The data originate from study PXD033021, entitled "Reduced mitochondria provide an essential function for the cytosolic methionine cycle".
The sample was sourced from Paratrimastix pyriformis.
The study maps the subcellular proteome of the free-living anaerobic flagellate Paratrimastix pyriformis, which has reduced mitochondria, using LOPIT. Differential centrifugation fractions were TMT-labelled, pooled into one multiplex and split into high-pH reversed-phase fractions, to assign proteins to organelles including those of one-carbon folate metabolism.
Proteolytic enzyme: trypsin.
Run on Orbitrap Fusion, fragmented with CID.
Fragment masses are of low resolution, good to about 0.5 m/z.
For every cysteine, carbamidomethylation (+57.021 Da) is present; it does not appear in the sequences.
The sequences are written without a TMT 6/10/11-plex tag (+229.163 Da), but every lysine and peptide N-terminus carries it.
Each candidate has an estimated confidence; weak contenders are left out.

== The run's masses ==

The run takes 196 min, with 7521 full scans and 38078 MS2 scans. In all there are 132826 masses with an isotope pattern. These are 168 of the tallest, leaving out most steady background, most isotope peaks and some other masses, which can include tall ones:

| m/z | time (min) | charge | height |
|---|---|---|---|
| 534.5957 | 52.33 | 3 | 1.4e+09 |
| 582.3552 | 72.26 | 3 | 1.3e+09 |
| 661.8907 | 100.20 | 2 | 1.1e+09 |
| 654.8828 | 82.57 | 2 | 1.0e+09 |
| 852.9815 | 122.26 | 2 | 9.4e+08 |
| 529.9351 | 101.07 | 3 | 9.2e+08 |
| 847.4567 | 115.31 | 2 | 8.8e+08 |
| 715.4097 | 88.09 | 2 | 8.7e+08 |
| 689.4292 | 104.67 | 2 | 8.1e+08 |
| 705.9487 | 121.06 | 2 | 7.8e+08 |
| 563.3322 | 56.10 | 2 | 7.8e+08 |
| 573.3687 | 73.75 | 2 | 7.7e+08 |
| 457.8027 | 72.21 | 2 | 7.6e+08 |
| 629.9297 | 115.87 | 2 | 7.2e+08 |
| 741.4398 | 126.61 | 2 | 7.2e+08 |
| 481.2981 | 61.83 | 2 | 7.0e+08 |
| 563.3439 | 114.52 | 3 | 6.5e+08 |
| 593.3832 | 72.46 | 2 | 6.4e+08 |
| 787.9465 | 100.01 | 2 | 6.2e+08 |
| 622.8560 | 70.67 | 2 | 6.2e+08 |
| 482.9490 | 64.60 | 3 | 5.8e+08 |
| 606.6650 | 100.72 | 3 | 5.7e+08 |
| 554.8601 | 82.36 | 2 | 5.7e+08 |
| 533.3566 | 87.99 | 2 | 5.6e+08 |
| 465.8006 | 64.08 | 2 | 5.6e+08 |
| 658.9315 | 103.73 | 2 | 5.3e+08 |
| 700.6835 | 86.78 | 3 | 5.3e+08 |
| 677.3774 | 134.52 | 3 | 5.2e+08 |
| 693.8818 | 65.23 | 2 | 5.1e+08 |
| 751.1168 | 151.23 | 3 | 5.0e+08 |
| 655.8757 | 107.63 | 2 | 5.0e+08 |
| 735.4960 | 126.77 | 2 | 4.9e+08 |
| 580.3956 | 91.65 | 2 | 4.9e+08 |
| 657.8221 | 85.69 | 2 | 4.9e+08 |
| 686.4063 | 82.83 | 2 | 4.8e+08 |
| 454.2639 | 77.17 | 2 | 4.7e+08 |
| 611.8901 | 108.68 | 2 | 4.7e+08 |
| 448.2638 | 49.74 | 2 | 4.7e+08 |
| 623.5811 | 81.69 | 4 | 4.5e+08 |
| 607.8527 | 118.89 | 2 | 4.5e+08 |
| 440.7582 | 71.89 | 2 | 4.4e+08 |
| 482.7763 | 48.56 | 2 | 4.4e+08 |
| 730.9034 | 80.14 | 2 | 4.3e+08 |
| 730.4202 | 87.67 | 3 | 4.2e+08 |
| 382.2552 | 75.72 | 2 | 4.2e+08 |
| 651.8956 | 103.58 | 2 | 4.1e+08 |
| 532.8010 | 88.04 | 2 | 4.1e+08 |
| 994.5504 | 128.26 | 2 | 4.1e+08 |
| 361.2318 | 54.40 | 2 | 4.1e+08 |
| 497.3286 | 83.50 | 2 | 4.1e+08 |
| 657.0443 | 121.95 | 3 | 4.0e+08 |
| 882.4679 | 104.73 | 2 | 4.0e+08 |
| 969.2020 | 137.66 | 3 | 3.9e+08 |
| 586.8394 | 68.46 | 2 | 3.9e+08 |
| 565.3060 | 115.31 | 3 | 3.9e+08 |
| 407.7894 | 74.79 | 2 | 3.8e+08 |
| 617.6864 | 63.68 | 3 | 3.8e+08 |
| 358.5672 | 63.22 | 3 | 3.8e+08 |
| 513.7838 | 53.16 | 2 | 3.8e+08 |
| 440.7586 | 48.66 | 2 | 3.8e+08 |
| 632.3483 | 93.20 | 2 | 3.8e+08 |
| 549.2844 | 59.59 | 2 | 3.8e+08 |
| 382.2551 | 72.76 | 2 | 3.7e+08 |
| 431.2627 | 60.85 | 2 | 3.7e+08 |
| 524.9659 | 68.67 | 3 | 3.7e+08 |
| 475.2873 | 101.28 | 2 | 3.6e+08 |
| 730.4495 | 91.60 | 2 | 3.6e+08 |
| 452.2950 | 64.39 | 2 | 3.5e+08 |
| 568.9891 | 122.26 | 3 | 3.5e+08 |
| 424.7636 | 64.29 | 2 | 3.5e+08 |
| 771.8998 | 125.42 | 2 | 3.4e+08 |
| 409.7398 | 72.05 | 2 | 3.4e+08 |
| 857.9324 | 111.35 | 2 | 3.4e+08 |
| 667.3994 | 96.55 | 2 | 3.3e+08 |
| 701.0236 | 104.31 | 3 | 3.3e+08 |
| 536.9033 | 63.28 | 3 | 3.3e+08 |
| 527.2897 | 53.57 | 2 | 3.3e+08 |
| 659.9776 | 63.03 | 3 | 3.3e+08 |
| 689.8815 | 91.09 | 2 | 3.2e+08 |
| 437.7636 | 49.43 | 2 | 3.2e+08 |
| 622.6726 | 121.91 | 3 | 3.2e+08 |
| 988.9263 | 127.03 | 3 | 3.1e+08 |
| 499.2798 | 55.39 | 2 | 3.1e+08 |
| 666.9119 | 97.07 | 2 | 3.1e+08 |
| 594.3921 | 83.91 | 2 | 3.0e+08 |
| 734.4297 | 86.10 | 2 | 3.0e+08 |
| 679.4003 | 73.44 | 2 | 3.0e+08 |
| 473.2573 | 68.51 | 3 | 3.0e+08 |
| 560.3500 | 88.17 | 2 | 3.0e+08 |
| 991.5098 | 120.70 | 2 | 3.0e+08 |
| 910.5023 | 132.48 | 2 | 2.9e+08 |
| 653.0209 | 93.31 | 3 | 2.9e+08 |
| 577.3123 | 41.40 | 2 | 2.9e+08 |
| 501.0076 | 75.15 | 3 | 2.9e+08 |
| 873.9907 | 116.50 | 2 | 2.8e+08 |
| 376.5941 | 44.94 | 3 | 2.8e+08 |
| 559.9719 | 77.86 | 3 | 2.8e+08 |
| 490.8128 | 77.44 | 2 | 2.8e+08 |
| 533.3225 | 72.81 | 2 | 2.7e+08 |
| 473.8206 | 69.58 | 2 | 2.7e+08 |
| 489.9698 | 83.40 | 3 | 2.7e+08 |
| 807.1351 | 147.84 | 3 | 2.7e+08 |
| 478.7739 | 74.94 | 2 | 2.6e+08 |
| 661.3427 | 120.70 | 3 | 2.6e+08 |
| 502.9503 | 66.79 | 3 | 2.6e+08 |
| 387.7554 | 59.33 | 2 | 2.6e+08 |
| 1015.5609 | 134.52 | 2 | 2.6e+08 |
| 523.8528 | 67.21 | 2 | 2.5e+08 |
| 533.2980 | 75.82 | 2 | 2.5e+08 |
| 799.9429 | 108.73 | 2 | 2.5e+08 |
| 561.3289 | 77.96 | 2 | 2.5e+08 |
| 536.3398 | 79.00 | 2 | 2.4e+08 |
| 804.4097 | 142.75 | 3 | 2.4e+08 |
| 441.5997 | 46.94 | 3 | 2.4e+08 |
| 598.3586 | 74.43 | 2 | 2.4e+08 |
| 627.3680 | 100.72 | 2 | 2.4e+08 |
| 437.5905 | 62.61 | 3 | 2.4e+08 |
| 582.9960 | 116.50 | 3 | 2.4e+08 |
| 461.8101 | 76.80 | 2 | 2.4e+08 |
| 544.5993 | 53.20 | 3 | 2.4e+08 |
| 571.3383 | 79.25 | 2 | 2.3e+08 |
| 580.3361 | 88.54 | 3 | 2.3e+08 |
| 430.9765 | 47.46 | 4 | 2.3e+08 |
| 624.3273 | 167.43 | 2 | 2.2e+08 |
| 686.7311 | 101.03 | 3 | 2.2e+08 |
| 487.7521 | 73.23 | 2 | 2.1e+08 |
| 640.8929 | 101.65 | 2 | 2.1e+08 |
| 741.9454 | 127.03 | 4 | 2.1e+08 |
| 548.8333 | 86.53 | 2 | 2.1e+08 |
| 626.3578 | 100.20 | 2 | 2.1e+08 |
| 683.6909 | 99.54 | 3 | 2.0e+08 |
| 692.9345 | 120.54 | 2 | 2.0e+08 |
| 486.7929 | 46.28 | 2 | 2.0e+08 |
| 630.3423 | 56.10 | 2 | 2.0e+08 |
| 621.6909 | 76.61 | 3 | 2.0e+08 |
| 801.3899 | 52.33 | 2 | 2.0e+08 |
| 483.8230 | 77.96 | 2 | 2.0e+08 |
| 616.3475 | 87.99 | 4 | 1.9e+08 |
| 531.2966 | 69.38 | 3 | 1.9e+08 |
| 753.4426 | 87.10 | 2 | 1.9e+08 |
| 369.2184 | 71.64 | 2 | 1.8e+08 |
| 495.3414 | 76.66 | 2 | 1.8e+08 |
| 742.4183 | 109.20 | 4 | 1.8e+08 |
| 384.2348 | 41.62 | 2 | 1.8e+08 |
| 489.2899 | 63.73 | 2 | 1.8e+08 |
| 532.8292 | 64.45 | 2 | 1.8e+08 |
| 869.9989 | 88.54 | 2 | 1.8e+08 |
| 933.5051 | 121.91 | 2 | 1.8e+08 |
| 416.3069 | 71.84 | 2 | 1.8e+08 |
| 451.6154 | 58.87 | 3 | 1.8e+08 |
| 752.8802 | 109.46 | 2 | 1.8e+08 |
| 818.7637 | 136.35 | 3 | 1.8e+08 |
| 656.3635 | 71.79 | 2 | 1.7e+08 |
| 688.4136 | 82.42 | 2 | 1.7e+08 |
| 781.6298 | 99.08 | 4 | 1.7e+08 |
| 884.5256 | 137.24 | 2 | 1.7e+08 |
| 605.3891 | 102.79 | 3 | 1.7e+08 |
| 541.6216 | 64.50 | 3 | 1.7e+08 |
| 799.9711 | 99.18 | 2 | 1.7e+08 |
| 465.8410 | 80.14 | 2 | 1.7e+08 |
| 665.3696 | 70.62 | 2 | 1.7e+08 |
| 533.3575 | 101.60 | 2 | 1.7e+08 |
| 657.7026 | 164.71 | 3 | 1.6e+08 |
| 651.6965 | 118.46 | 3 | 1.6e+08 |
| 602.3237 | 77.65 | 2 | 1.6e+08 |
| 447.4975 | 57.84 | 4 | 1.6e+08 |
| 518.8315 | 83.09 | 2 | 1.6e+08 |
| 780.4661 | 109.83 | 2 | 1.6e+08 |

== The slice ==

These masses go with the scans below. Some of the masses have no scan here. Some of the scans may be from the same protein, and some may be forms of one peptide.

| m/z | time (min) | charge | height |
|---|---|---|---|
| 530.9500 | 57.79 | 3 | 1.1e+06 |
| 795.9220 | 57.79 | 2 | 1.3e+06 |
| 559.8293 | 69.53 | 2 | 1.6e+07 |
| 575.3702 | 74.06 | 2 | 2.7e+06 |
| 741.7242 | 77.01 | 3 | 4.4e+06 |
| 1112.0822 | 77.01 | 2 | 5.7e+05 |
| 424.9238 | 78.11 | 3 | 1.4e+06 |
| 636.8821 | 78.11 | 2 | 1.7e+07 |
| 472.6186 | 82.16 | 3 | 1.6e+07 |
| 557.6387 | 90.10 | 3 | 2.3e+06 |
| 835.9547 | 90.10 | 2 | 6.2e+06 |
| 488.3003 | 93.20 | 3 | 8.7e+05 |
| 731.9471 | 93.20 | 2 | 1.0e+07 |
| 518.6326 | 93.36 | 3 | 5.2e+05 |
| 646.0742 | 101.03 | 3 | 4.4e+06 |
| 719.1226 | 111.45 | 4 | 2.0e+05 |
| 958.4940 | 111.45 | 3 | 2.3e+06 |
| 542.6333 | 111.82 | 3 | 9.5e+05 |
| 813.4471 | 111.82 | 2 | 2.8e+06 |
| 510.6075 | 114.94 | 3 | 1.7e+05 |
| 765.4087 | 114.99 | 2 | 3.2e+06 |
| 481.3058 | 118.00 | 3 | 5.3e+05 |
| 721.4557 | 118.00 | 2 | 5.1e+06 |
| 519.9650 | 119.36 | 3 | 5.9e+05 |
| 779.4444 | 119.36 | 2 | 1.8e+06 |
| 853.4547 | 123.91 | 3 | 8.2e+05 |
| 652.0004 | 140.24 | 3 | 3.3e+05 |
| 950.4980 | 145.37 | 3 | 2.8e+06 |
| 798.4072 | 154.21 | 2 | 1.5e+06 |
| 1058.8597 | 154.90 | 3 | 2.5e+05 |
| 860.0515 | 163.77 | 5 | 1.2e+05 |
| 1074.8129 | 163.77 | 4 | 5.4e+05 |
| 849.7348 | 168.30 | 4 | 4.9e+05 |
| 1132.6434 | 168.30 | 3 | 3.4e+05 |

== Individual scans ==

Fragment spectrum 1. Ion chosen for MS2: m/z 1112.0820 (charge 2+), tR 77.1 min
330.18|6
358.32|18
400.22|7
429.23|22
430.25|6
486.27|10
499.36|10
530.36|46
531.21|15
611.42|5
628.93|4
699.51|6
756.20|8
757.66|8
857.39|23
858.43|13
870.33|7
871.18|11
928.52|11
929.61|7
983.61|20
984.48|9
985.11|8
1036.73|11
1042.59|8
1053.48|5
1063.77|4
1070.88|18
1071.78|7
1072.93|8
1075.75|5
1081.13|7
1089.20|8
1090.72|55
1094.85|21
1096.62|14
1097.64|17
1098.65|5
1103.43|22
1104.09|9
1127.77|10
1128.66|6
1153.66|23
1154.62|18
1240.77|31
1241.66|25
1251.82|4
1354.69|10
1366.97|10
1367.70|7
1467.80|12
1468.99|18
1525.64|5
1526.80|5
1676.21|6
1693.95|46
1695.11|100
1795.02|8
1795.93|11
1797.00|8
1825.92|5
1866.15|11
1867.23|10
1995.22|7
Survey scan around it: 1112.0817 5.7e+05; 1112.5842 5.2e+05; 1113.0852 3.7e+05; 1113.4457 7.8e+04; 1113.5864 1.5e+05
Candidate: QATPENLSGPAAGTAEVQPR
Probability correct: 99%
From: Peptide-N-asparagine amidase (PAPYR_2577, A0ABQ8UPM8)
Ion assignments:
- 330.18: a(1)
- 358.32: b(1)
- 400.22: y(3)
- 429.23: b(2)
- 430.25: b(2) M+1
- 499.36: y(4)
- 530.36: b(3)
- 531.21: b(3) M+1
- 611.42: y(5)-NH3
- 699.51: y(6)
- 857.39: y(8)
- 858.43: y(8) M+1
- 928.52: y(9)
- 929.61: y(9) M+1
- 983.61: b(7)
- 984.48: b(7) M+1
- 1042.59: a(8)
- 1053.48: b(8)-NH3
- 1096.62: y(11)
- 1103.43: prec-H2O++
- 1127.77: b(9)
- 1128.66: b(9) M+1
- 1153.66: y(12)
- 1154.62: y(12) M+1
- 1240.77: y(13)
- 1241.66: y(13) M+1
- 1467.80: y(15)
- 1693.95: y(17)
- 1795.02: y(18)
- 1866.15: y(19)
- 1867.23: y(19) M+1

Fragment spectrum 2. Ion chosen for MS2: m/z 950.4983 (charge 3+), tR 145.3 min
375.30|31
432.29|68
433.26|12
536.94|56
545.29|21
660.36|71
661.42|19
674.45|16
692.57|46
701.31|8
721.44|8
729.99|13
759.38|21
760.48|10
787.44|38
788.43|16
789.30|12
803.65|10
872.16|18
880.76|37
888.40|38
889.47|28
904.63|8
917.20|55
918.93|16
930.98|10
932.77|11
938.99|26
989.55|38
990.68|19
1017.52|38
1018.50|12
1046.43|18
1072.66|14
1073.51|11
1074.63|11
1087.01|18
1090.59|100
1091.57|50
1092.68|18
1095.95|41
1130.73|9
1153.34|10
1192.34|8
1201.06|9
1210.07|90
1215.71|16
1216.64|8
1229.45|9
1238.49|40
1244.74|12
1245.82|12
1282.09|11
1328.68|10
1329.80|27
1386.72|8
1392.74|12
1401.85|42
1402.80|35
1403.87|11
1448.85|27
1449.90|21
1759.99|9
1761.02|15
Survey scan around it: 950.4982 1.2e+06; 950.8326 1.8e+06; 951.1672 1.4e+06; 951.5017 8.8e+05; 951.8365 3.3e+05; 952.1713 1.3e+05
Candidate: SNENITTTPTIGFNLEEVDIGSIR
Probability correct: 99%
From: ADP-ribosylation factor 1 (PAPYR_5603, A0ABQ8UMD0)
Ion assignments:
- 375.30: y(3)
- 432.29: y(4)
- 433.26: y(4) M+1
- 545.29: y(5)
- 660.36: y(6)
- 661.42: y(6) M+1
- 674.45: b(4)
- 701.31: b(11)++
- 729.99: b(12)++
- 759.38: y(7)
- 760.48: y(7) M+1
- 787.44: b(5)
- 788.43: b(5) M+1
- 803.65: b(13)++
- 880.76: y(16)++
- 888.40: y(8) or b(6)
- 917.20: b(15)++
- 930.98: y(17)++
- 989.55: b(7)
- 990.68: b(7) M+1
- 1017.52: y(9)
- 1018.50: y(9) M+1
- 1046.43: b(17)++
- 1072.66: b(8)-H2O
- 1090.59: b(8)
- 1091.57: b(8) M+1
- 1095.95: b(18)++
- 1130.73: y(10)
- 1153.34: b(19)++
- 1210.07: y(22)++ or b(20)++
- 1238.49: b(21)++
- 1244.74: y(11)
- 1282.09: b(22)++
- 1401.85: b(11)
- 1402.80: b(11) M+1
- 1448.85: y(13)
- 1449.90: y(13) M+1
- 1759.99: y(16)

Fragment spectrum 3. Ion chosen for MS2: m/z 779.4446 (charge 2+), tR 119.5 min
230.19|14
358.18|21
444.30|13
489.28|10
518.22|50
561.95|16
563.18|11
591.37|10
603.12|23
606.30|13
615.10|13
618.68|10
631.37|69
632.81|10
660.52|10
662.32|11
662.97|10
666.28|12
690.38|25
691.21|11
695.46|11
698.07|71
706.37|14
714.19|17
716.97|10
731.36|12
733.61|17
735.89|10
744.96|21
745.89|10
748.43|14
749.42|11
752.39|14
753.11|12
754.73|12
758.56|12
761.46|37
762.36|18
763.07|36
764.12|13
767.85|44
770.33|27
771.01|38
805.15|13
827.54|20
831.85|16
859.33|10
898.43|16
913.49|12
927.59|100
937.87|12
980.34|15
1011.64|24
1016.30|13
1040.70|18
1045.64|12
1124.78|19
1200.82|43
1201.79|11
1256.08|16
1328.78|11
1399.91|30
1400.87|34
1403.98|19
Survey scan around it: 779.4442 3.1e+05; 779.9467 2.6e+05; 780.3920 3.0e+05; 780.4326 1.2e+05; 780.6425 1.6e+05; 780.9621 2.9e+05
Candidate: QCIPVALLMQR
Probability correct: 99%
From: Peptide-N-asparagine amidase (PAPYR_2577, A0ABQ8UPM8)
Ion assignments:
- 358.18: b(1)
- 518.22: b(2)
- 631.37: b(3)
- 660.52: y(5)
- 731.36: y(6)
- 827.54: b(5)
- 898.43: b(6)
- 927.59: y(8)
- 1011.64: b(7)
- 1040.70: y(9)
- 1124.78: b(8)
- 1200.82: y(10)
- 1201.79: y(10) M+1

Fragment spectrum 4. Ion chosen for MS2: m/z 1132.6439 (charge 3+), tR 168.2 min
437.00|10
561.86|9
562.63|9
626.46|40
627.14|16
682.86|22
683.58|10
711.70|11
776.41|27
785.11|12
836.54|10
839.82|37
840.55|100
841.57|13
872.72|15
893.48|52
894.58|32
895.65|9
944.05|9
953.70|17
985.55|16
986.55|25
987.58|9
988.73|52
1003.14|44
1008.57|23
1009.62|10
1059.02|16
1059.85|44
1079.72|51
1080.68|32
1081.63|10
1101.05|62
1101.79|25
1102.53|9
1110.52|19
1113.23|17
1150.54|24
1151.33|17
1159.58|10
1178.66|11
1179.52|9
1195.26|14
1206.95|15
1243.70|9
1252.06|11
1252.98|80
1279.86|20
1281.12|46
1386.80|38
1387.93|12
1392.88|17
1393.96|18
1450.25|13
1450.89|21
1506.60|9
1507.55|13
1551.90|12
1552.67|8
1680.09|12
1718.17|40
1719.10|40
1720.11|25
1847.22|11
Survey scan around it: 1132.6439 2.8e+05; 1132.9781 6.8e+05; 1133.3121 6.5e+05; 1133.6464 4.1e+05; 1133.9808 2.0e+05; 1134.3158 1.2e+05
Candidate: LTFPLAIHELGEQPEVLTVADGPLQLPLR
Probability correct: 99%
From: B12 binding domain protein (PAPYR_6477, A0ABQ8UFC7)
Ion assignments:
- 437.00: b(6)++
- 561.86: b(8)++
- 626.46: y(5)
- 682.86: b(10)++
- 711.70: b(11)++
- 776.41: b(12)++
- 836.54: y(7)
- 872.72: b(6)
- 893.48: y(8)
- 894.58: y(8) M+1
- 944.05: b(15)-H2O++
- 985.55: b(7)
- 1008.57: y(9)
- 1009.62: y(9) M+1
- 1059.02: b(17)++
- 1079.72: y(10)
- 1080.68: y(10) M+1
- 1159.58: b(19)++
- 1178.66: y(11)
- 1179.52: y(11) M+1
- 1252.06: b(21)++ or b(9)
- 1279.86: y(12)
- 1281.12: b(22)++
- 1392.88: y(13)
- 1393.96: a(11)
- 1450.25: b(25)++
- 1506.60: b(26)++
- 1718.17: y(16)
- 1719.10: y(16) M+1

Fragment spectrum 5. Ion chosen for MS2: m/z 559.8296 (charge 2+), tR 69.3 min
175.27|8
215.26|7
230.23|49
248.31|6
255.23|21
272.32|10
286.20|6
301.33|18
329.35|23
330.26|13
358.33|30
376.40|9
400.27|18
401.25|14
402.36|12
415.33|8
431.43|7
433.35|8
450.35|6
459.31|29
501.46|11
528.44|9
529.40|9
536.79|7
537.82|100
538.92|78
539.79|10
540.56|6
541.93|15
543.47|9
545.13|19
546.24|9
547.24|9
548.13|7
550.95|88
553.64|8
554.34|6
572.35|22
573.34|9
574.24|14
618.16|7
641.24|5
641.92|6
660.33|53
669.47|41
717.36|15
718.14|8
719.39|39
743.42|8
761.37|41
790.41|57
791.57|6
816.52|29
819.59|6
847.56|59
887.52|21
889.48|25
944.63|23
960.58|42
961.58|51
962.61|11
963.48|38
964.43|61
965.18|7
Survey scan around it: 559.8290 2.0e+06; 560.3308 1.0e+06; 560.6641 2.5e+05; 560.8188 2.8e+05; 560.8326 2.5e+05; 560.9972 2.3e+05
Candidate: VATAFQPR
Probability correct: 90%
Runners-up: QTPIFAGR, 5%
From: Thioredoxin domain-containing protein (PAPYR_6745, A0ABQ8UJ37)
Ion assignments for the leading candidate:
- 175.27: y(1)
- 255.23: y(2)-NH3
- 272.32: y(2)
- 301.33: a(1)
- 329.35: b(1)
- 400.27: y(3) or b(2)
- 501.46: b(3)
- 547.24: y(4)
- 550.95: prec-H2O++
- 554.34: b(4)-H2O
- 572.35: b(4)
- 573.34: b(4) M+1
- 719.39: y(6)
- 790.41: y(7)
- 791.57: y(7) M+1
- 819.59: a(6)
- 847.56: b(6)
- 944.63: b(7)

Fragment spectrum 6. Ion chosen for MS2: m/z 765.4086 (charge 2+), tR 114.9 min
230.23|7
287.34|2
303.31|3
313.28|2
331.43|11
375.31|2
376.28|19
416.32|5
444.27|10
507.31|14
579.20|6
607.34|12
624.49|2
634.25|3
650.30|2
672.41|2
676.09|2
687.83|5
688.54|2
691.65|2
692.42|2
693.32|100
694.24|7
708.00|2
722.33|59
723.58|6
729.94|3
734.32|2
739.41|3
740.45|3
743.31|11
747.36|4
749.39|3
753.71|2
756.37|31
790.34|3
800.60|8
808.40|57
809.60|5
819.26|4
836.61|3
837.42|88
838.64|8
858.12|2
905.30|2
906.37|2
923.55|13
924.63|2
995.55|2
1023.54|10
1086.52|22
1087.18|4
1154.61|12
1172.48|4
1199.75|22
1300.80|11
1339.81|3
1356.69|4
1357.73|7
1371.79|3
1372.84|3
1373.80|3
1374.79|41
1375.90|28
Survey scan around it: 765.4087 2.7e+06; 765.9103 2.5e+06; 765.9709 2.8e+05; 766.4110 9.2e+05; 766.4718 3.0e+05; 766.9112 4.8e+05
Candidate: TLYSNCGQ[Deamidated]K
Probability correct: 98%
From: RRM domain-containing protein (PAPYR_895, A0ABQ8UY22)
Ion assignments:
- 303.31: a(1)
- 376.28: y(1)
- 416.32: a(2)
- 444.27: b(2)
- 607.34: b(3)
- 722.33: y(4)
- 756.37: prec-H2O++
- 790.34: b(5)-H2O
- 808.40: b(5)
- 906.37: y(6)-NH3
- 923.55: y(6)
- 924.63: y(6) M+1
- 1086.52: y(7)
- 1154.61: b(8)
- 1199.75: y(8)

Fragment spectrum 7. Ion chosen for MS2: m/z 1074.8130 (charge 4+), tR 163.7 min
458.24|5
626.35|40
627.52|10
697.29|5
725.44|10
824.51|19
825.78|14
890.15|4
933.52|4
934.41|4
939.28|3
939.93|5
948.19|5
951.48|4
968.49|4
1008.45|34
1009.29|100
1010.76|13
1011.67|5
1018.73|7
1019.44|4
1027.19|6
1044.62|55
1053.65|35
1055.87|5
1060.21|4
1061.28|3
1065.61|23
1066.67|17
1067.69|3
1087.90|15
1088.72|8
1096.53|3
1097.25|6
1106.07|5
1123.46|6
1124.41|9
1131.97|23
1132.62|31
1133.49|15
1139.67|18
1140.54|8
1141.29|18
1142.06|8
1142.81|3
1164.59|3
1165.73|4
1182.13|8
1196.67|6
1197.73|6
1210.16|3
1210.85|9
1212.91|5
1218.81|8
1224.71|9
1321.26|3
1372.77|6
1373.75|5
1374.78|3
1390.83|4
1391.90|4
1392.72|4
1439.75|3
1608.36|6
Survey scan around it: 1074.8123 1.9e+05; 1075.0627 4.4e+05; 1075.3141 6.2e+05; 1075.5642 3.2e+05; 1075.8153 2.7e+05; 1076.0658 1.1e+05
Candidate: DLPGLVWEGPVQEEVGTSSAPDPAVVATTVPLASAPPQER
Probability correct: 90%
From: Peptide-N-asparagine amidase (PAPYR_2577, A0ABQ8UPM8)
Ion assignments:
- 458.24: b(2)
- 626.35: y(5)
- 627.52: y(5) M+1
- 697.29: y(6)
- 725.44: b(5)
- 824.51: b(6)
- 951.48: y(9)-NH3
- 968.49: y(9)
- 1008.45: y(20)++
- 1010.76: b(7)
- 1011.67: b(7) M+1
- 1065.61: y(10)
- 1066.67: y(10) M+1
- 1087.90: y(22)++
- 1131.97: b(20)-H2O++
- 1139.67: b(8)
- 1140.54: b(8) M+1
- 1141.29: b(20)++
- 1164.59: y(11)
- 1196.67: b(9)
- 1210.16: y(25)++
- 1392.72: b(11)

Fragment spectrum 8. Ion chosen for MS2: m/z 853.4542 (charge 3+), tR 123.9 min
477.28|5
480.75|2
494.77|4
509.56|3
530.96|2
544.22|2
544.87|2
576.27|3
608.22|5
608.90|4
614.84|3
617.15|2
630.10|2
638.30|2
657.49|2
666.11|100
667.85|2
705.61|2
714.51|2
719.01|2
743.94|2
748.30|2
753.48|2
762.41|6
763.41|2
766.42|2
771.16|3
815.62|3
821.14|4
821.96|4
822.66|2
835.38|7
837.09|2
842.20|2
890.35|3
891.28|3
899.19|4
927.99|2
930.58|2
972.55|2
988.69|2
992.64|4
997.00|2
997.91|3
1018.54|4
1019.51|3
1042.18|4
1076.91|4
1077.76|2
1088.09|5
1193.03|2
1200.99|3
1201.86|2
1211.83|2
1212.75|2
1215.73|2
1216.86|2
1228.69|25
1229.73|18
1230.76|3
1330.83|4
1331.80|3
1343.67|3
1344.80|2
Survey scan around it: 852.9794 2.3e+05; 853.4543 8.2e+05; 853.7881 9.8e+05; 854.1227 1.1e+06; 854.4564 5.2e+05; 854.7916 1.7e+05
Candidate: RYVGPWVQDPLQQWVSTNR
Probability correct: 99%
From: Thioredoxin domain-containing protein (PAPYR_6745, A0ABQ8UJ37)
Ion assignments:
- 477.28: y(4)
- 494.77: b(6)++
- 576.27: y(5)
- 614.84: y(10)++
- 666.11: b(9)++
- 762.41: y(6)
- 763.41: y(6) M+1
- 771.16: b(11)++
- 899.19: b(13)++
- 1018.54: y(8)
- 1019.51: y(8) M+1
- 1228.69: y(10)
- 1229.73: y(10) M+1
- 1330.83: b(9)
- 1331.80: b(9) M+1
- 1343.67: y(11)
- 1344.80: y(11) M+1

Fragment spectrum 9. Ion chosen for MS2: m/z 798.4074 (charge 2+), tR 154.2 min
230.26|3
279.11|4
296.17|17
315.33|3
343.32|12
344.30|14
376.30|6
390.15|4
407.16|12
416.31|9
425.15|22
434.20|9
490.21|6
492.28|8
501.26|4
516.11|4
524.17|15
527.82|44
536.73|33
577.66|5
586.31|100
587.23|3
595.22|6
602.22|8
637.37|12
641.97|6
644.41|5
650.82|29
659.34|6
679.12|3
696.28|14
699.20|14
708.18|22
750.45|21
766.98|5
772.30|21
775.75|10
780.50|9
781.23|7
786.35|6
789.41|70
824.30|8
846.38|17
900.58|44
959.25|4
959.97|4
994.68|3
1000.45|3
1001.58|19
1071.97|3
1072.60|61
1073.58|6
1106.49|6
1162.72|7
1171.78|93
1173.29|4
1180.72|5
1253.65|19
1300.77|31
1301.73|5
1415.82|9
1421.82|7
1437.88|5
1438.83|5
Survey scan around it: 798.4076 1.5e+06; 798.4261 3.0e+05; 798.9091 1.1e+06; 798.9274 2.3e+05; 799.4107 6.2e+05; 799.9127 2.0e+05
Candidate: WWGLQTAVENY
Probability correct: 99%
From: Dynein heavy chain, cytoplasmic (PAPYR_1884, A0ABQ8UVI2)
Ion assignments:
- 279.11: y(2)-NH3
- 296.17: y(2)
- 407.16: y(3)-H2O
- 416.31: b(1)
- 425.15: y(3)
- 524.17: y(4)
- 595.22: y(5)
- 602.22: b(2)
- 659.34: b(3)
- 696.28: y(6)
- 772.30: b(4)
- 789.41: prec-H2O++
- 824.30: y(7)
- 900.58: b(5)
- 994.68: y(9)
- 1001.58: b(6)
- 1072.60: b(7)
- 1073.58: b(7) M+1
- 1162.72: y(10)-H2O
- 1171.78: b(8)
- 1180.72: y(10)
- 1300.77: b(9)
- 1301.73: b(9) M+1

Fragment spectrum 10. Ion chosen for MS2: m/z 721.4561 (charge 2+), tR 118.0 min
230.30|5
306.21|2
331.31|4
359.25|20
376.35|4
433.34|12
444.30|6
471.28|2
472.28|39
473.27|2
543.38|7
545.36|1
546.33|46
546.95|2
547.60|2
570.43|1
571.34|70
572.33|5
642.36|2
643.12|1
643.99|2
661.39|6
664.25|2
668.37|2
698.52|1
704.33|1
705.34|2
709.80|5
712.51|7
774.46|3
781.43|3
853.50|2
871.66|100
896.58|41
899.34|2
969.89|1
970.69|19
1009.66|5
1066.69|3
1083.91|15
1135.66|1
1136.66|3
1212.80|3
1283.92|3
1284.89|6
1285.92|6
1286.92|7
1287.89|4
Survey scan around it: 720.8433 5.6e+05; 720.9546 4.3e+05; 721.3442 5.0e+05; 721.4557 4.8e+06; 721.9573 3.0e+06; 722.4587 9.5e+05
Candidate: EIVPLDIGK
Probability correct: 99%
From: Dynein heavy chain, cytoplasmic (PAPYR_1884, A0ABQ8UVI2)
Ion assignments:
- 359.25: b(1)
- 376.35: y(1)
- 433.34: y(2)
- 444.30: a(2)
- 472.28: b(2)
- 473.27: b(2) M+1
- 543.38: a(3)
- 546.33: y(3)
- 571.34: b(3)
- 572.33: b(3) M+1
- 661.39: y(4)
- 668.37: b(4)
- 712.51: prec-H2O++
- 774.46: y(5)
- 781.43: b(5)
- 871.66: y(6)
- 896.58: b(6)
- 970.69: y(7)
- 1009.66: b(7)
- 1083.91: y(8)

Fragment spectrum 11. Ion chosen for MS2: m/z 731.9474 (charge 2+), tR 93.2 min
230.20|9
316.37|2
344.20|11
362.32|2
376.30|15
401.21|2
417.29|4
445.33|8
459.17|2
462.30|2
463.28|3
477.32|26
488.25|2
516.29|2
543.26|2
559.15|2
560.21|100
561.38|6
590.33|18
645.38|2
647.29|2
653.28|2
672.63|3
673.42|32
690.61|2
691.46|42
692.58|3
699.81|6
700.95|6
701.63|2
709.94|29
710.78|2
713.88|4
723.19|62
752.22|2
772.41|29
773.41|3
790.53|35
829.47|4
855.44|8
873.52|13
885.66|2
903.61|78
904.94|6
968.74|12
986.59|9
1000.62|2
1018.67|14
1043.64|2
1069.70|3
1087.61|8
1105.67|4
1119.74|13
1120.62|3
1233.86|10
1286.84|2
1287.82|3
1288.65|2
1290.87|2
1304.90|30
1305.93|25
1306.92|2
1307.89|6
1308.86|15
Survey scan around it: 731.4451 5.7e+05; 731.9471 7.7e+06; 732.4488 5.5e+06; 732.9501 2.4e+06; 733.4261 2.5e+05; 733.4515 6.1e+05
Candidate: NTDIVTLTK
Probability correct: 99%
From: Thioredoxin domain-containing protein (PAPYR_6745, A0ABQ8UJ37)
Ion assignments:
- 316.37: a(1)
- 344.20: b(1)
- 376.30: y(1)
- 417.29: a(2)
- 445.33: b(2)
- 477.32: y(2)
- 543.26: b(3)-NH3
- 560.21: b(3)
- 561.38: b(3) M+1
- 590.33: y(3)
- 645.38: a(4)
- 673.42: b(4)
- 691.46: y(4)
- 692.58: y(4) M+1
- 723.19: prec-H2O++
- 772.41: b(5)
- 790.53: y(5)
- 855.44: b(6)-H2O
- 873.52: b(6)
- 903.61: y(6)
- 986.59: b(7)
- 1000.62: y(7)-H2O
- 1018.67: y(7)
- 1069.70: b(8)-H2O
- 1087.61: b(8)
- 1119.74: y(8)
- 1120.62: y(8) M+1

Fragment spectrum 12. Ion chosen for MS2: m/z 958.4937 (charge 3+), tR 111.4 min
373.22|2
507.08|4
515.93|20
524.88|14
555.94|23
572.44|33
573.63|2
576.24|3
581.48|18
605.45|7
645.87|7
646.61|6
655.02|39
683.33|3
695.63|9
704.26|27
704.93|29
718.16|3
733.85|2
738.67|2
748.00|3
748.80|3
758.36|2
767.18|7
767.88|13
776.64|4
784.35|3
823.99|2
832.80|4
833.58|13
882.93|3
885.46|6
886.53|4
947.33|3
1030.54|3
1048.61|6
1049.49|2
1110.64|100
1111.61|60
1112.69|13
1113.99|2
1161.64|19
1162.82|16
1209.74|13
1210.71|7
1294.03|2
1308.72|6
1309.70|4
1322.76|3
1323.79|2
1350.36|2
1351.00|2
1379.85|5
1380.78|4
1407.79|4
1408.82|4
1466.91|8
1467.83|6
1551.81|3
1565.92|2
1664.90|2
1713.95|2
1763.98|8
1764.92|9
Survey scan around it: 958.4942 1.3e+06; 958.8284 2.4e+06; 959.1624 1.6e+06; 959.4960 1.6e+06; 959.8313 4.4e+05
Candidate: TSTGPCNTIFVSGLVPQTTEEHLR
Probability correct: 99%
From: RRM domain-containing protein (PAPYR_895, A0ABQ8UY22)
Ion assignments:
- 524.88: b(8)++
- 555.94: y(9)++
- 581.48: b(9)++
- 605.45: y(10)++
- 655.02: b(10)++
- 683.33: y(5)
- 748.00: b(12)++
- 767.88: b(13)-H2O++ or b(13)-NH3++
- 776.64: b(13)++
- 784.35: y(6)
- 823.99: b(14)-H2O++
- 885.46: y(7)
- 886.53: y(7) M+1
- 1030.54: b(8)-H2O
- 1048.61: b(8)
- 1049.49: b(8) M+1
- 1110.64: y(9)
- 1111.61: y(9) M+1
- 1161.64: b(9)
- 1162.82: b(9) M+1
- 1209.74: y(10)
- 1210.71: y(10) M+1
- 1308.72: b(10)
- 1309.70: b(10) M+1
- 1322.76: y(11)
- 1323.79: y(11) M+1
- 1350.36: b(23)++
- 1379.85: y(12)
- 1380.78: y(12) M+1
- 1407.79: b(11)
- 1408.82: b(11) M+1
- 1466.91: y(13)
- 1467.83: y(13) M+1
- 1551.81: b(13)
- 1565.92: y(14)
- 1664.90: b(14)
- 1763.98: b(15)
- 1764.92: b(15) M+1

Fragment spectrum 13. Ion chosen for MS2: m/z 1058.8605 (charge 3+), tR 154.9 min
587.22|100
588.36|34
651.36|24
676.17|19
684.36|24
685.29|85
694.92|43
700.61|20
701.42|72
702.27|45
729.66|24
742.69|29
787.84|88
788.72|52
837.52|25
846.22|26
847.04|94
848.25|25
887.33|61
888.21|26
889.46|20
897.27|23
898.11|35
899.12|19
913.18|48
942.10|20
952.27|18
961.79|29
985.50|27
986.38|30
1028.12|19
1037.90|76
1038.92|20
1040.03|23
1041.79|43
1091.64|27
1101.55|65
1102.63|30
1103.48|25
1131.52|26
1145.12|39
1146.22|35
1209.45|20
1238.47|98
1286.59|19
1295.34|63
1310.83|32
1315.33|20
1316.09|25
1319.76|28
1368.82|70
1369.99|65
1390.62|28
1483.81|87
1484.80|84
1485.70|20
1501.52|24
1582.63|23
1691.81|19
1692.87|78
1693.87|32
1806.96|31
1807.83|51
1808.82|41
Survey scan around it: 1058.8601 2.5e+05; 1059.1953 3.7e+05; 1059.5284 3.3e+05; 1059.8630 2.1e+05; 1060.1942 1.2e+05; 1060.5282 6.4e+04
Candidate: VM[Oxidation]VLDSATQESWVDPGIDVWNPSEVR
Probability correct: 90%
From: Thioredoxin domain-containing protein (PAPYR_6745, A0ABQ8UJ37)
Ion assignments:
- 587.22: y(5)
- 588.36: y(5) M+1
- 684.36: y(6)-NH3
- 701.42: y(6)
- 742.69: y(13)++
- 837.52: b(13)-H2O++
- 887.33: y(7)
- 888.21: y(7) M+1
- 961.79: b(7)
- 986.38: y(8)
- 1037.90: b(17)++
- 1101.55: y(9)
- 1102.63: y(9) M+1
- 1319.76: b(10)
- 1368.82: y(12)
- 1369.99: y(12) M+1
- 1483.81: y(13)
- 1484.80: y(13) M+1
- 1582.63: y(14)
- 1691.81: b(13)
- 1806.96: b(14)

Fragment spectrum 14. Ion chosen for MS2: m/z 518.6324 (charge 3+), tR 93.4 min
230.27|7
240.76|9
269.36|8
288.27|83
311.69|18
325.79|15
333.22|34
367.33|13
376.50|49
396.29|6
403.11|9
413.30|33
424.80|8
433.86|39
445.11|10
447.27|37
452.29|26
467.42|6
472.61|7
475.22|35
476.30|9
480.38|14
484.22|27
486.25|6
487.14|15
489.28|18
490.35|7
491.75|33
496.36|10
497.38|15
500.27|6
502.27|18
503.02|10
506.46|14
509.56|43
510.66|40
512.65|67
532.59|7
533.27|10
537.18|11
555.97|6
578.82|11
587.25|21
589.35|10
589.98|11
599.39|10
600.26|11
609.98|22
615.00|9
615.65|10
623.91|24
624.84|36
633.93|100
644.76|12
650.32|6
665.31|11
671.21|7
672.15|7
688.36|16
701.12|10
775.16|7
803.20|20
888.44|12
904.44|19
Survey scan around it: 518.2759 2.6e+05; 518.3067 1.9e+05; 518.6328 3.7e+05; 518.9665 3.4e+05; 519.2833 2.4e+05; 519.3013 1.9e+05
Candidate: IHGLTDTAIDLR
Probability correct: 99%
From: Leucine-rich repeat-containing protein 51 (PAPYR_70, A0ABQ8UUS7)
Ion assignments:
- 240.76: b(2)++
- 269.36: b(3)++
- 288.27: y(2)
- 325.79: b(4)++
- 376.50: b(5)++
- 403.11: y(3)
- 424.80: b(6)-H2O++
- 433.86: b(6)++
- 452.29: a(2)
- 475.22: b(7)-H2O++
- 480.38: b(2)
- 484.22: b(7)++
- 500.27: y(9)-H2O++
- 509.56: y(9)++
- 512.65: prec-H2O+++
- 537.18: b(3)
- 587.25: y(5)
- 624.84: b(10)-H2O++
- 633.93: b(10)++
- 650.32: b(4)
- 688.36: y(6)
- 803.20: y(7)
- 904.44: y(8)

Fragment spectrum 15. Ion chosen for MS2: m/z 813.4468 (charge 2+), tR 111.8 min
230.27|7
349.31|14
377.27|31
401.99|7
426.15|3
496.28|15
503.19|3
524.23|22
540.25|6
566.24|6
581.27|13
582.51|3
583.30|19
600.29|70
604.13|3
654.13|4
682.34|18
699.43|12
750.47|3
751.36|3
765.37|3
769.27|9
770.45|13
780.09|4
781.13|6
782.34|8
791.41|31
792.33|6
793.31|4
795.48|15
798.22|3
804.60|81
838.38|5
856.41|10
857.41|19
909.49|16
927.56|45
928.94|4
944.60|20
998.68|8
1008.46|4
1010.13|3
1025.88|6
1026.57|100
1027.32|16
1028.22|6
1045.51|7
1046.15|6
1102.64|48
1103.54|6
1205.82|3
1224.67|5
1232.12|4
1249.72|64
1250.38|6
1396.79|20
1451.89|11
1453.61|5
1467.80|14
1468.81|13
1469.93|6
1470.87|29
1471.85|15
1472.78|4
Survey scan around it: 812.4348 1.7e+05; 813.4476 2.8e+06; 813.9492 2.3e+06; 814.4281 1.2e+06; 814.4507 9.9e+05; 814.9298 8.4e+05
Candidate: FFGTSSAVPTLNR
Probability correct: 99%
From: B12 binding domain protein (PAPYR_6477, A0ABQ8UFC7)
Ion assignments:
- 349.31: a(1)
- 377.27: b(1)
- 496.28: a(2)
- 503.19: y(4)
- 524.23: b(2)
- 581.27: b(3)
- 583.30: y(5)-NH3
- 600.29: y(5)
- 682.34: b(4)
- 699.43: y(6)
- 751.36: b(5)-H2O
- 769.27: b(5)
- 770.45: y(7)
- 804.60: prec-H2O++
- 838.38: b(6)-H2O
- 856.41: b(6)
- 857.41: y(8)
- 909.49: b(7)-H2O
- 927.56: b(7)
- 944.60: y(9)
- 1008.46: b(8)-H2O
- 1026.57: b(8)
- 1045.51: y(10)
- 1102.64: y(11)
- 1103.54: y(11) M+1
- 1224.67: b(10)
- 1249.72: y(12)
- 1451.89: b(12)

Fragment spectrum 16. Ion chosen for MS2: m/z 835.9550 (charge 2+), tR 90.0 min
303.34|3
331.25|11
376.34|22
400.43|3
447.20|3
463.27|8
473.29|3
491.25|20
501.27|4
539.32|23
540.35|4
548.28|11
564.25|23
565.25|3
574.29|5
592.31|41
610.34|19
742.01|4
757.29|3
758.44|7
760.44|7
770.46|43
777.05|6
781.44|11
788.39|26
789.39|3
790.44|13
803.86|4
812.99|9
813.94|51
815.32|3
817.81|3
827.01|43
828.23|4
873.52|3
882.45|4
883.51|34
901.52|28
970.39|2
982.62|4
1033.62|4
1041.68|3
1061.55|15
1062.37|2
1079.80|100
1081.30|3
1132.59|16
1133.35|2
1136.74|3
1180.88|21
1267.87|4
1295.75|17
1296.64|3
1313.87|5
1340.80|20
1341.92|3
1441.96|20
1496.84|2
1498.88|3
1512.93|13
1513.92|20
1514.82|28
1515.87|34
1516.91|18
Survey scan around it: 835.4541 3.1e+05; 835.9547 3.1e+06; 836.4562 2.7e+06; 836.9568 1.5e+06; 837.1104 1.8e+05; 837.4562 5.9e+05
Candidate: TCTPVLCAYK
Probability correct: 99%
From: Dynein heavy chain, cytoplasmic (PAPYR_1884, A0ABQ8UVI2)
Ion assignments:
- 303.34: a(1)
- 331.25: b(1)
- 376.34: y(1)
- 463.27: a(2)
- 473.29: b(2)-H2O
- 491.25: b(2)
- 539.32: y(2)
- 564.25: a(3)
- 574.29: b(3)-H2O
- 592.31: b(3)
- 610.34: y(3)
- 760.44: a(5)
- 770.46: y(4)
- 788.39: b(5)
- 789.39: b(5) M+1
- 827.01: prec-H2O++
- 873.52: a(6)
- 883.51: y(5)
- 901.52: b(6)
- 982.62: y(6)
- 1033.62: a(7)
- 1061.55: b(7)
- 1062.37: b(7) M+1
- 1079.80: y(7)
- 1132.59: b(8)
- 1295.75: b(9)
- 1296.64: b(9) M+1
- 1340.80: y(9)
- 1341.92: y(9) M+1

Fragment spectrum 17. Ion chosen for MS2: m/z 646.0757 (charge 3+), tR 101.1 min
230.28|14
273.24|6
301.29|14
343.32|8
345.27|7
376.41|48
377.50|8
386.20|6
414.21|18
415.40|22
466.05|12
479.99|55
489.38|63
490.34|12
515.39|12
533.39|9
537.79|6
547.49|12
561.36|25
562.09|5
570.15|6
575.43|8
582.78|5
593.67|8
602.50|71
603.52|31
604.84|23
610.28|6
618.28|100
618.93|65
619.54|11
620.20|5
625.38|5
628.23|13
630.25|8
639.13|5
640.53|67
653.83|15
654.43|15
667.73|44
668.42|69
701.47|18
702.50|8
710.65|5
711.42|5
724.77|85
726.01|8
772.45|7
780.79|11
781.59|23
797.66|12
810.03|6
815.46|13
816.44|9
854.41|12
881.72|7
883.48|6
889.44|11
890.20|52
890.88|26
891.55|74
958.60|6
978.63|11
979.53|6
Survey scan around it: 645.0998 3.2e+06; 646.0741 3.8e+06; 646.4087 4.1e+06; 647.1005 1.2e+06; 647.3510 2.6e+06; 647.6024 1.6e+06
Candidate: LKEEYNVLIK
Probability correct: 99%
From: Ubiquitin-fold modifier-conjugating enzyme 1 (PAPYR_6860, A0ABQ8UED4)
Ion assignments:
- 343.32: b(1)
- 376.41: y(1)
- 377.50: y(1) M+1
- 415.40: b(3)++
- 479.99: b(4)++
- 489.38: y(2)
- 490.34: y(2) M+1
- 561.36: b(5)++
- 602.50: y(3)
- 603.52: y(3) M+1
- 618.28: b(6)++
- 667.73: b(7)++
- 701.47: y(4)
- 702.50: y(4) M+1
- 724.77: b(8)++
- 797.66: y(9)++
- 815.46: y(5)
- 816.44: y(5) M+1
- 958.60: b(4)
- 978.63: y(6)
- 979.53: y(6) M+1

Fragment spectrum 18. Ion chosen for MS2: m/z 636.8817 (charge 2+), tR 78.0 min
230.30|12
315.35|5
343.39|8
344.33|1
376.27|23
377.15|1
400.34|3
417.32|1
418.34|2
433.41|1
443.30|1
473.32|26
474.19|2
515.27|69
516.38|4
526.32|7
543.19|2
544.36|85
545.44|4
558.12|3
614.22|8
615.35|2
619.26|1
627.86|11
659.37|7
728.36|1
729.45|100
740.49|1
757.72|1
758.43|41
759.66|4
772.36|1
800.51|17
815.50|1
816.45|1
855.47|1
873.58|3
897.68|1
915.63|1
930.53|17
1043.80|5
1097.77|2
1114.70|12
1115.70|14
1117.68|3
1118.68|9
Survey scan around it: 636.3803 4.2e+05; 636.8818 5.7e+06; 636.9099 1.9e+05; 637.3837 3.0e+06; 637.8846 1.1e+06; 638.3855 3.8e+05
Candidate: IGDVDAPK
Probability correct: 99%
From: Thioredoxin domain-containing protein (PAPYR_6745, A0ABQ8UJ37)
Ion assignments:
- 315.35: a(1)
- 343.39: b(1)
- 376.27: y(1)
- 377.15: y(1) M+1
- 400.34: b(2)
- 473.32: y(2)
- 474.19: y(2) M+1
- 515.27: b(3)
- 516.38: b(3) M+1
- 526.32: y(3)-H2O
- 544.36: y(3)
- 545.44: y(3) M+1
- 614.22: b(4)
- 615.35: b(4) M+1
- 627.86: prec-H2O++
- 659.37: y(4)
- 729.45: b(5)
- 740.49: y(5)-H2O
- 758.43: y(5)
- 800.51: b(6)
- 873.58: y(6)
- 930.53: y(7)

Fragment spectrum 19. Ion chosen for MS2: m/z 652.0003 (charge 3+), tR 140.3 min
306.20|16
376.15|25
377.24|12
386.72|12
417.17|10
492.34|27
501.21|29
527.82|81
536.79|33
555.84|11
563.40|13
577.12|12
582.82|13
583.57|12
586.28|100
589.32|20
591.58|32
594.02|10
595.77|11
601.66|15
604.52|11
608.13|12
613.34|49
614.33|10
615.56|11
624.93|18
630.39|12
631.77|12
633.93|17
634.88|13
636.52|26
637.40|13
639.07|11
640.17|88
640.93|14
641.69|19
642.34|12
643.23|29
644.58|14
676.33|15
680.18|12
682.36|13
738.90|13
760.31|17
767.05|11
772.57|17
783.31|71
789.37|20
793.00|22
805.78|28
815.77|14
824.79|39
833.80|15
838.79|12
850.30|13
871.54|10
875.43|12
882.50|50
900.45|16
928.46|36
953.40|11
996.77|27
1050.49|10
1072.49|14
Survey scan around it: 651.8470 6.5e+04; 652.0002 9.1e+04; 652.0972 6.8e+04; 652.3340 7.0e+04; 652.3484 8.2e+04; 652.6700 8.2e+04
Relative to scan 9, this peptide measures about 358.18 Da heavier. The peaks in common include that scan's b(4) and b(5). Shifted by that mass: that scan's y(3) to 783.31 (y(6) here), y(4) to 882.50 (y(7) here), y(5) to 953.40 (y(8) here).
Candidate: WWGLQTAVENYAMR
Probability correct: 99%
From: Dynein heavy chain, cytoplasmic (PAPYR_1884, A0ABQ8UVI2)
Ion assignments:
- 306.20: y(2)
- 527.82: y(9)++
- 536.79: b(7)++
- 586.28: b(8)++
- 591.58: y(10)++
- 772.57: b(4)
- 783.31: y(6)
- 789.37: b(11)++
- 824.79: b(12)++
- 882.50: y(7)
- 900.45: b(5)
- 953.40: y(8)

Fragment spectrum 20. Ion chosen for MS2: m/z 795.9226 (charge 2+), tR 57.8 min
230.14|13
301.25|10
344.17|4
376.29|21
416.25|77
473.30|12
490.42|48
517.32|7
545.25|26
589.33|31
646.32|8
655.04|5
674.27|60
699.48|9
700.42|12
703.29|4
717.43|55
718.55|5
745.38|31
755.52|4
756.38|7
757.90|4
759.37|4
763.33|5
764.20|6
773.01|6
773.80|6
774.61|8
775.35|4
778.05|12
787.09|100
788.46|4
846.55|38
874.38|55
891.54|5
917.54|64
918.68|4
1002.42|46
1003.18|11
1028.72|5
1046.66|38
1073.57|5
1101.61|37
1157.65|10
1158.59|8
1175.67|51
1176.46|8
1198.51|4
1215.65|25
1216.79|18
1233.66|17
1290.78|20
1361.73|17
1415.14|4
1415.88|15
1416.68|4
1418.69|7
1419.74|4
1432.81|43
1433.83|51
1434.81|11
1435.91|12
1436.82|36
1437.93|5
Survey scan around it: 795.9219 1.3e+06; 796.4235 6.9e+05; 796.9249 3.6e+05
Candidate: ADEEAEQVNK
Probability correct: 99%
From: Thioredoxin domain-containing protein (PAPYR_6745, A0ABQ8UJ37)
Ion assignments:
- 301.25: b(1)
- 376.29: y(1)
- 416.25: b(2)
- 473.30: y(2)-NH3
- 490.42: y(2)
- 517.32: a(3)
- 545.25: b(3)
- 589.33: y(3)
- 646.32: a(4)
- 674.27: b(4)
- 699.48: y(4)-H2O
- 700.42: y(4)-NH3
- 717.43: y(4)
- 718.55: y(4) M+1
- 745.38: b(5)
- 787.09: prec-H2O++
- 846.55: y(5)
- 874.38: b(6)
- 917.54: y(6)
- 918.68: y(6) M+1
- 1002.42: b(7)
- 1028.72: y(7)-H2O
- 1046.66: y(7)
- 1073.57: a(8)
- 1101.61: b(8)
- 1157.65: y(8)-H2O
- 1175.67: y(8)
- 1198.51: b(9)-NH3
- 1215.65: b(9)
- 1216.79: b(9) M+1
- 1290.78: y(9)

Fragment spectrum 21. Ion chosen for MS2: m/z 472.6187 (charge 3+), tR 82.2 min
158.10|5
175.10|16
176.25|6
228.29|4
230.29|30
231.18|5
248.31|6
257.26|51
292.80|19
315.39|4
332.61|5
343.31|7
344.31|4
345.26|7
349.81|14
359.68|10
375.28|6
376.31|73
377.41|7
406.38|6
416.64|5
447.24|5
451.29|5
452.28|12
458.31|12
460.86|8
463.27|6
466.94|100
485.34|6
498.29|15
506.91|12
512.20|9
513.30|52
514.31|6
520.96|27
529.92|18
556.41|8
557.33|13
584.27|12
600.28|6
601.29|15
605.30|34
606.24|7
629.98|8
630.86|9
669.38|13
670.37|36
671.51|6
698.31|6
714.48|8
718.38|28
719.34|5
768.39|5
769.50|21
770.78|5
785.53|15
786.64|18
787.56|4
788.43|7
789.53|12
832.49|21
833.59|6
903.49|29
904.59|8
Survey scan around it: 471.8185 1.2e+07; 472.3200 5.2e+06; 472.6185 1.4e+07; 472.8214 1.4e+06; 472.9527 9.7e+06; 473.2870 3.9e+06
Candidate: DIFLNAHK
Probability correct: 99%
From: Dynein heavy chain, cytoplasmic (PAPYR_1884, A0ABQ8UVI2)
Ion assignments:
- 257.26: y(2)++
- 292.80: y(3)++
- 345.26: b(1)
- 349.81: y(4)++
- 359.68: b(4)++
- 376.31: y(1)
- 377.41: y(1) M+1
- 406.38: y(5)++
- 452.28: b(6)++
- 458.31: b(2)
- 466.94: prec-H2O+++
- 513.30: y(2)
- 514.31: y(2) M+1
- 520.96: b(7)++
- 584.27: y(3)
- 605.30: b(3)
- 606.24: b(3) M+1
- 698.31: y(4)
- 718.38: b(4)
- 719.34: b(4) M+1
- 832.49: b(5)
- 833.59: b(5) M+1
- 903.49: b(6)
- 904.59: b(6) M+1

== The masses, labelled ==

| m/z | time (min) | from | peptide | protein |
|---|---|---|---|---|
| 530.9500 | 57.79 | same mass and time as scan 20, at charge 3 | ADEEAEQVNK | Thioredoxin domain-containing protein (A0ABQ8UJ37) |
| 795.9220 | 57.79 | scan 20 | ADEEAEQVNK | Thioredoxin domain-containing protein (A0ABQ8UJ37) |
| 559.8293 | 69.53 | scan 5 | VATAFQPR | Thioredoxin domain-containing protein (A0ABQ8UJ37) |
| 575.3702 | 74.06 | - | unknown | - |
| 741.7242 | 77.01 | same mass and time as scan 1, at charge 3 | QATPENLSGPAAGTAEVQPR | Peptide-N-asparagine amidase (A0ABQ8UPM8) |
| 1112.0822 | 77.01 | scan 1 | QATPENLSGPAAGTAEVQPR | Peptide-N-asparagine amidase (A0ABQ8UPM8) |
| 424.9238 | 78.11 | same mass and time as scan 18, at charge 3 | IGDVDAPK | Thioredoxin domain-containing protein (A0ABQ8UJ37) |
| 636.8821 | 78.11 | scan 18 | IGDVDAPK | Thioredoxin domain-containing protein (A0ABQ8UJ37) |
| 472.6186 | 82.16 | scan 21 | DIFLNAHK | Dynein heavy chain, cytoplasmic (A0ABQ8UVI2) |
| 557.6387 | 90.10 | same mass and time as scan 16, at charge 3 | TCTPVLCAYK | Dynein heavy chain, cytoplasmic (A0ABQ8UVI2) |
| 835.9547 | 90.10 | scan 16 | TCTPVLCAYK | Dynein heavy chain, cytoplasmic (A0ABQ8UVI2) |
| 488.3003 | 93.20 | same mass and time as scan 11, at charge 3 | NTDIVTLTK | Thioredoxin domain-containing protein (A0ABQ8UJ37) |
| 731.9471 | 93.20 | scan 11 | NTDIVTLTK | Thioredoxin domain-containing protein (A0ABQ8UJ37) |
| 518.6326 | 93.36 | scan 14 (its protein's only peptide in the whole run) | IHGLTDTAIDLR | Leucine-rich repeat-containing protein 51 (A0ABQ8UUS7) (rests on one peptide) |
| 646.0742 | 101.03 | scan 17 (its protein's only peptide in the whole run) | LKEEYNVLIK | Ubiquitin-fold modifier-conjugating enzyme 1 (A0ABQ8UED4) (rests on one peptide) |
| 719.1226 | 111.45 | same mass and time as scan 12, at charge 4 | TSTGPCNTIFVSGLVPQTTEEHLR | RRM domain-containing protein (A0ABQ8UY22) |
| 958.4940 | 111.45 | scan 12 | TSTGPCNTIFVSGLVPQTTEEHLR | RRM domain-containing protein (A0ABQ8UY22) |
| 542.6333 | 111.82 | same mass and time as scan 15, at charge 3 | FFGTSSAVPTLNR | B12 binding domain protein (A0ABQ8UFC7) |
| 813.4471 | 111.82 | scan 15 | FFGTSSAVPTLNR | B12 binding domain protein (A0ABQ8UFC7) |
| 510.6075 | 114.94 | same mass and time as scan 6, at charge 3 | TLYSNCGQ[Deamidated]K | RRM domain-containing protein (A0ABQ8UY22) |
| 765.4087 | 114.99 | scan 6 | TLYSNCGQ[Deamidated]K | RRM domain-containing protein (A0ABQ8UY22) |
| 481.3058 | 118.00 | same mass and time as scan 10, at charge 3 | EIVPLDIGK | Dynein heavy chain, cytoplasmic (A0ABQ8UVI2) |
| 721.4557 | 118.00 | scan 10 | EIVPLDIGK | Dynein heavy chain, cytoplasmic (A0ABQ8UVI2) |
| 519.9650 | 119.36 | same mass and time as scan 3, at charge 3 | QCIPVALLMQR | Peptide-N-asparagine amidase (A0ABQ8UPM8) |
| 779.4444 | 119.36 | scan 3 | QCIPVALLMQR | Peptide-N-asparagine amidase (A0ABQ8UPM8) |
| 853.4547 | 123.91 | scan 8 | RYVGPWVQDPLQQWVSTNR | Thioredoxin domain-containing protein (A0ABQ8UJ37) |
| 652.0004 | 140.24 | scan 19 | WWGLQTAVENYAMR | Dynein heavy chain, cytoplasmic (A0ABQ8UVI2) |
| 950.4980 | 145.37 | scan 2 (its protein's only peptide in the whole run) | SNENITTTPTIGFNLEEVDIGSIR | ADP-ribosylation factor 1 (A0ABQ8UMD0) (rests on one peptide) |
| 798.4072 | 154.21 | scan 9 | WWGLQTAVENY | Dynein heavy chain, cytoplasmic (A0ABQ8UVI2) |
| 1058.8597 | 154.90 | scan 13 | VM[Oxidation]VLDSATQESWVDPGIDVWNPSEVR | Thioredoxin domain-containing protein (A0ABQ8UJ37) |
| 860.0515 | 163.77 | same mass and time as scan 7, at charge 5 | DLPGLVWEGPVQEEVGTSSAPDPAVVATTVPLASAPPQER | Peptide-N-asparagine amidase (A0ABQ8UPM8) |
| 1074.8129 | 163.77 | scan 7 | DLPGLVWEGPVQEEVGTSSAPDPAVVATTVPLASAPPQER | Peptide-N-asparagine amidase (A0ABQ8UPM8) |
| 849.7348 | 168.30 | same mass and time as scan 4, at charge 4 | LTFPLAIHELGEQPEVLTVADGPLQLPLR | B12 binding domain protein (A0ABQ8UFC7) |
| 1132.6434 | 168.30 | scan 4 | LTFPLAIHELGEQPEVLTVADGPLQLPLR | B12 binding domain protein (A0ABQ8UFC7) |

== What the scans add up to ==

- Scans 1, 3 and 7: 3 peptides of Peptide-N-asparagine amidase (PAPYR_2577, A0ABQ8UPM8). These scans cover residues 120-159, 191-201 and 482-501 of its 507 residues.
- Scans 4 and 15: 2 peptides of B12 binding domain protein (PAPYR_6477, A0ABQ8UFC7). These scans cover residues 5-17 and 115-143 of its 287 residues.
- Scans 5, 8, 11, 13, 18 and 20: 6 peptides of Thioredoxin domain-containing protein (PAPYR_6745, A0ABQ8UJ37). These scans cover residues 19-37, 82-89, 174-181, 219-237 and 319-344 of its 421 residues.
- Scans 6 and 12: 2 peptides of RRM domain-containing protein (PAPYR_895, A0ABQ8UY22). These scans cover residues 224-256 of its 330 residues.
- Scans 9, 10, 16, 19 and 21: 5 peptides of Dynein heavy chain, cytoplasmic (PAPYR_1884, A0ABQ8UVI2). These scans cover residues 4947-4955, 4989-4998, 5006-5019 and 5023-5030 of its 5169 residues.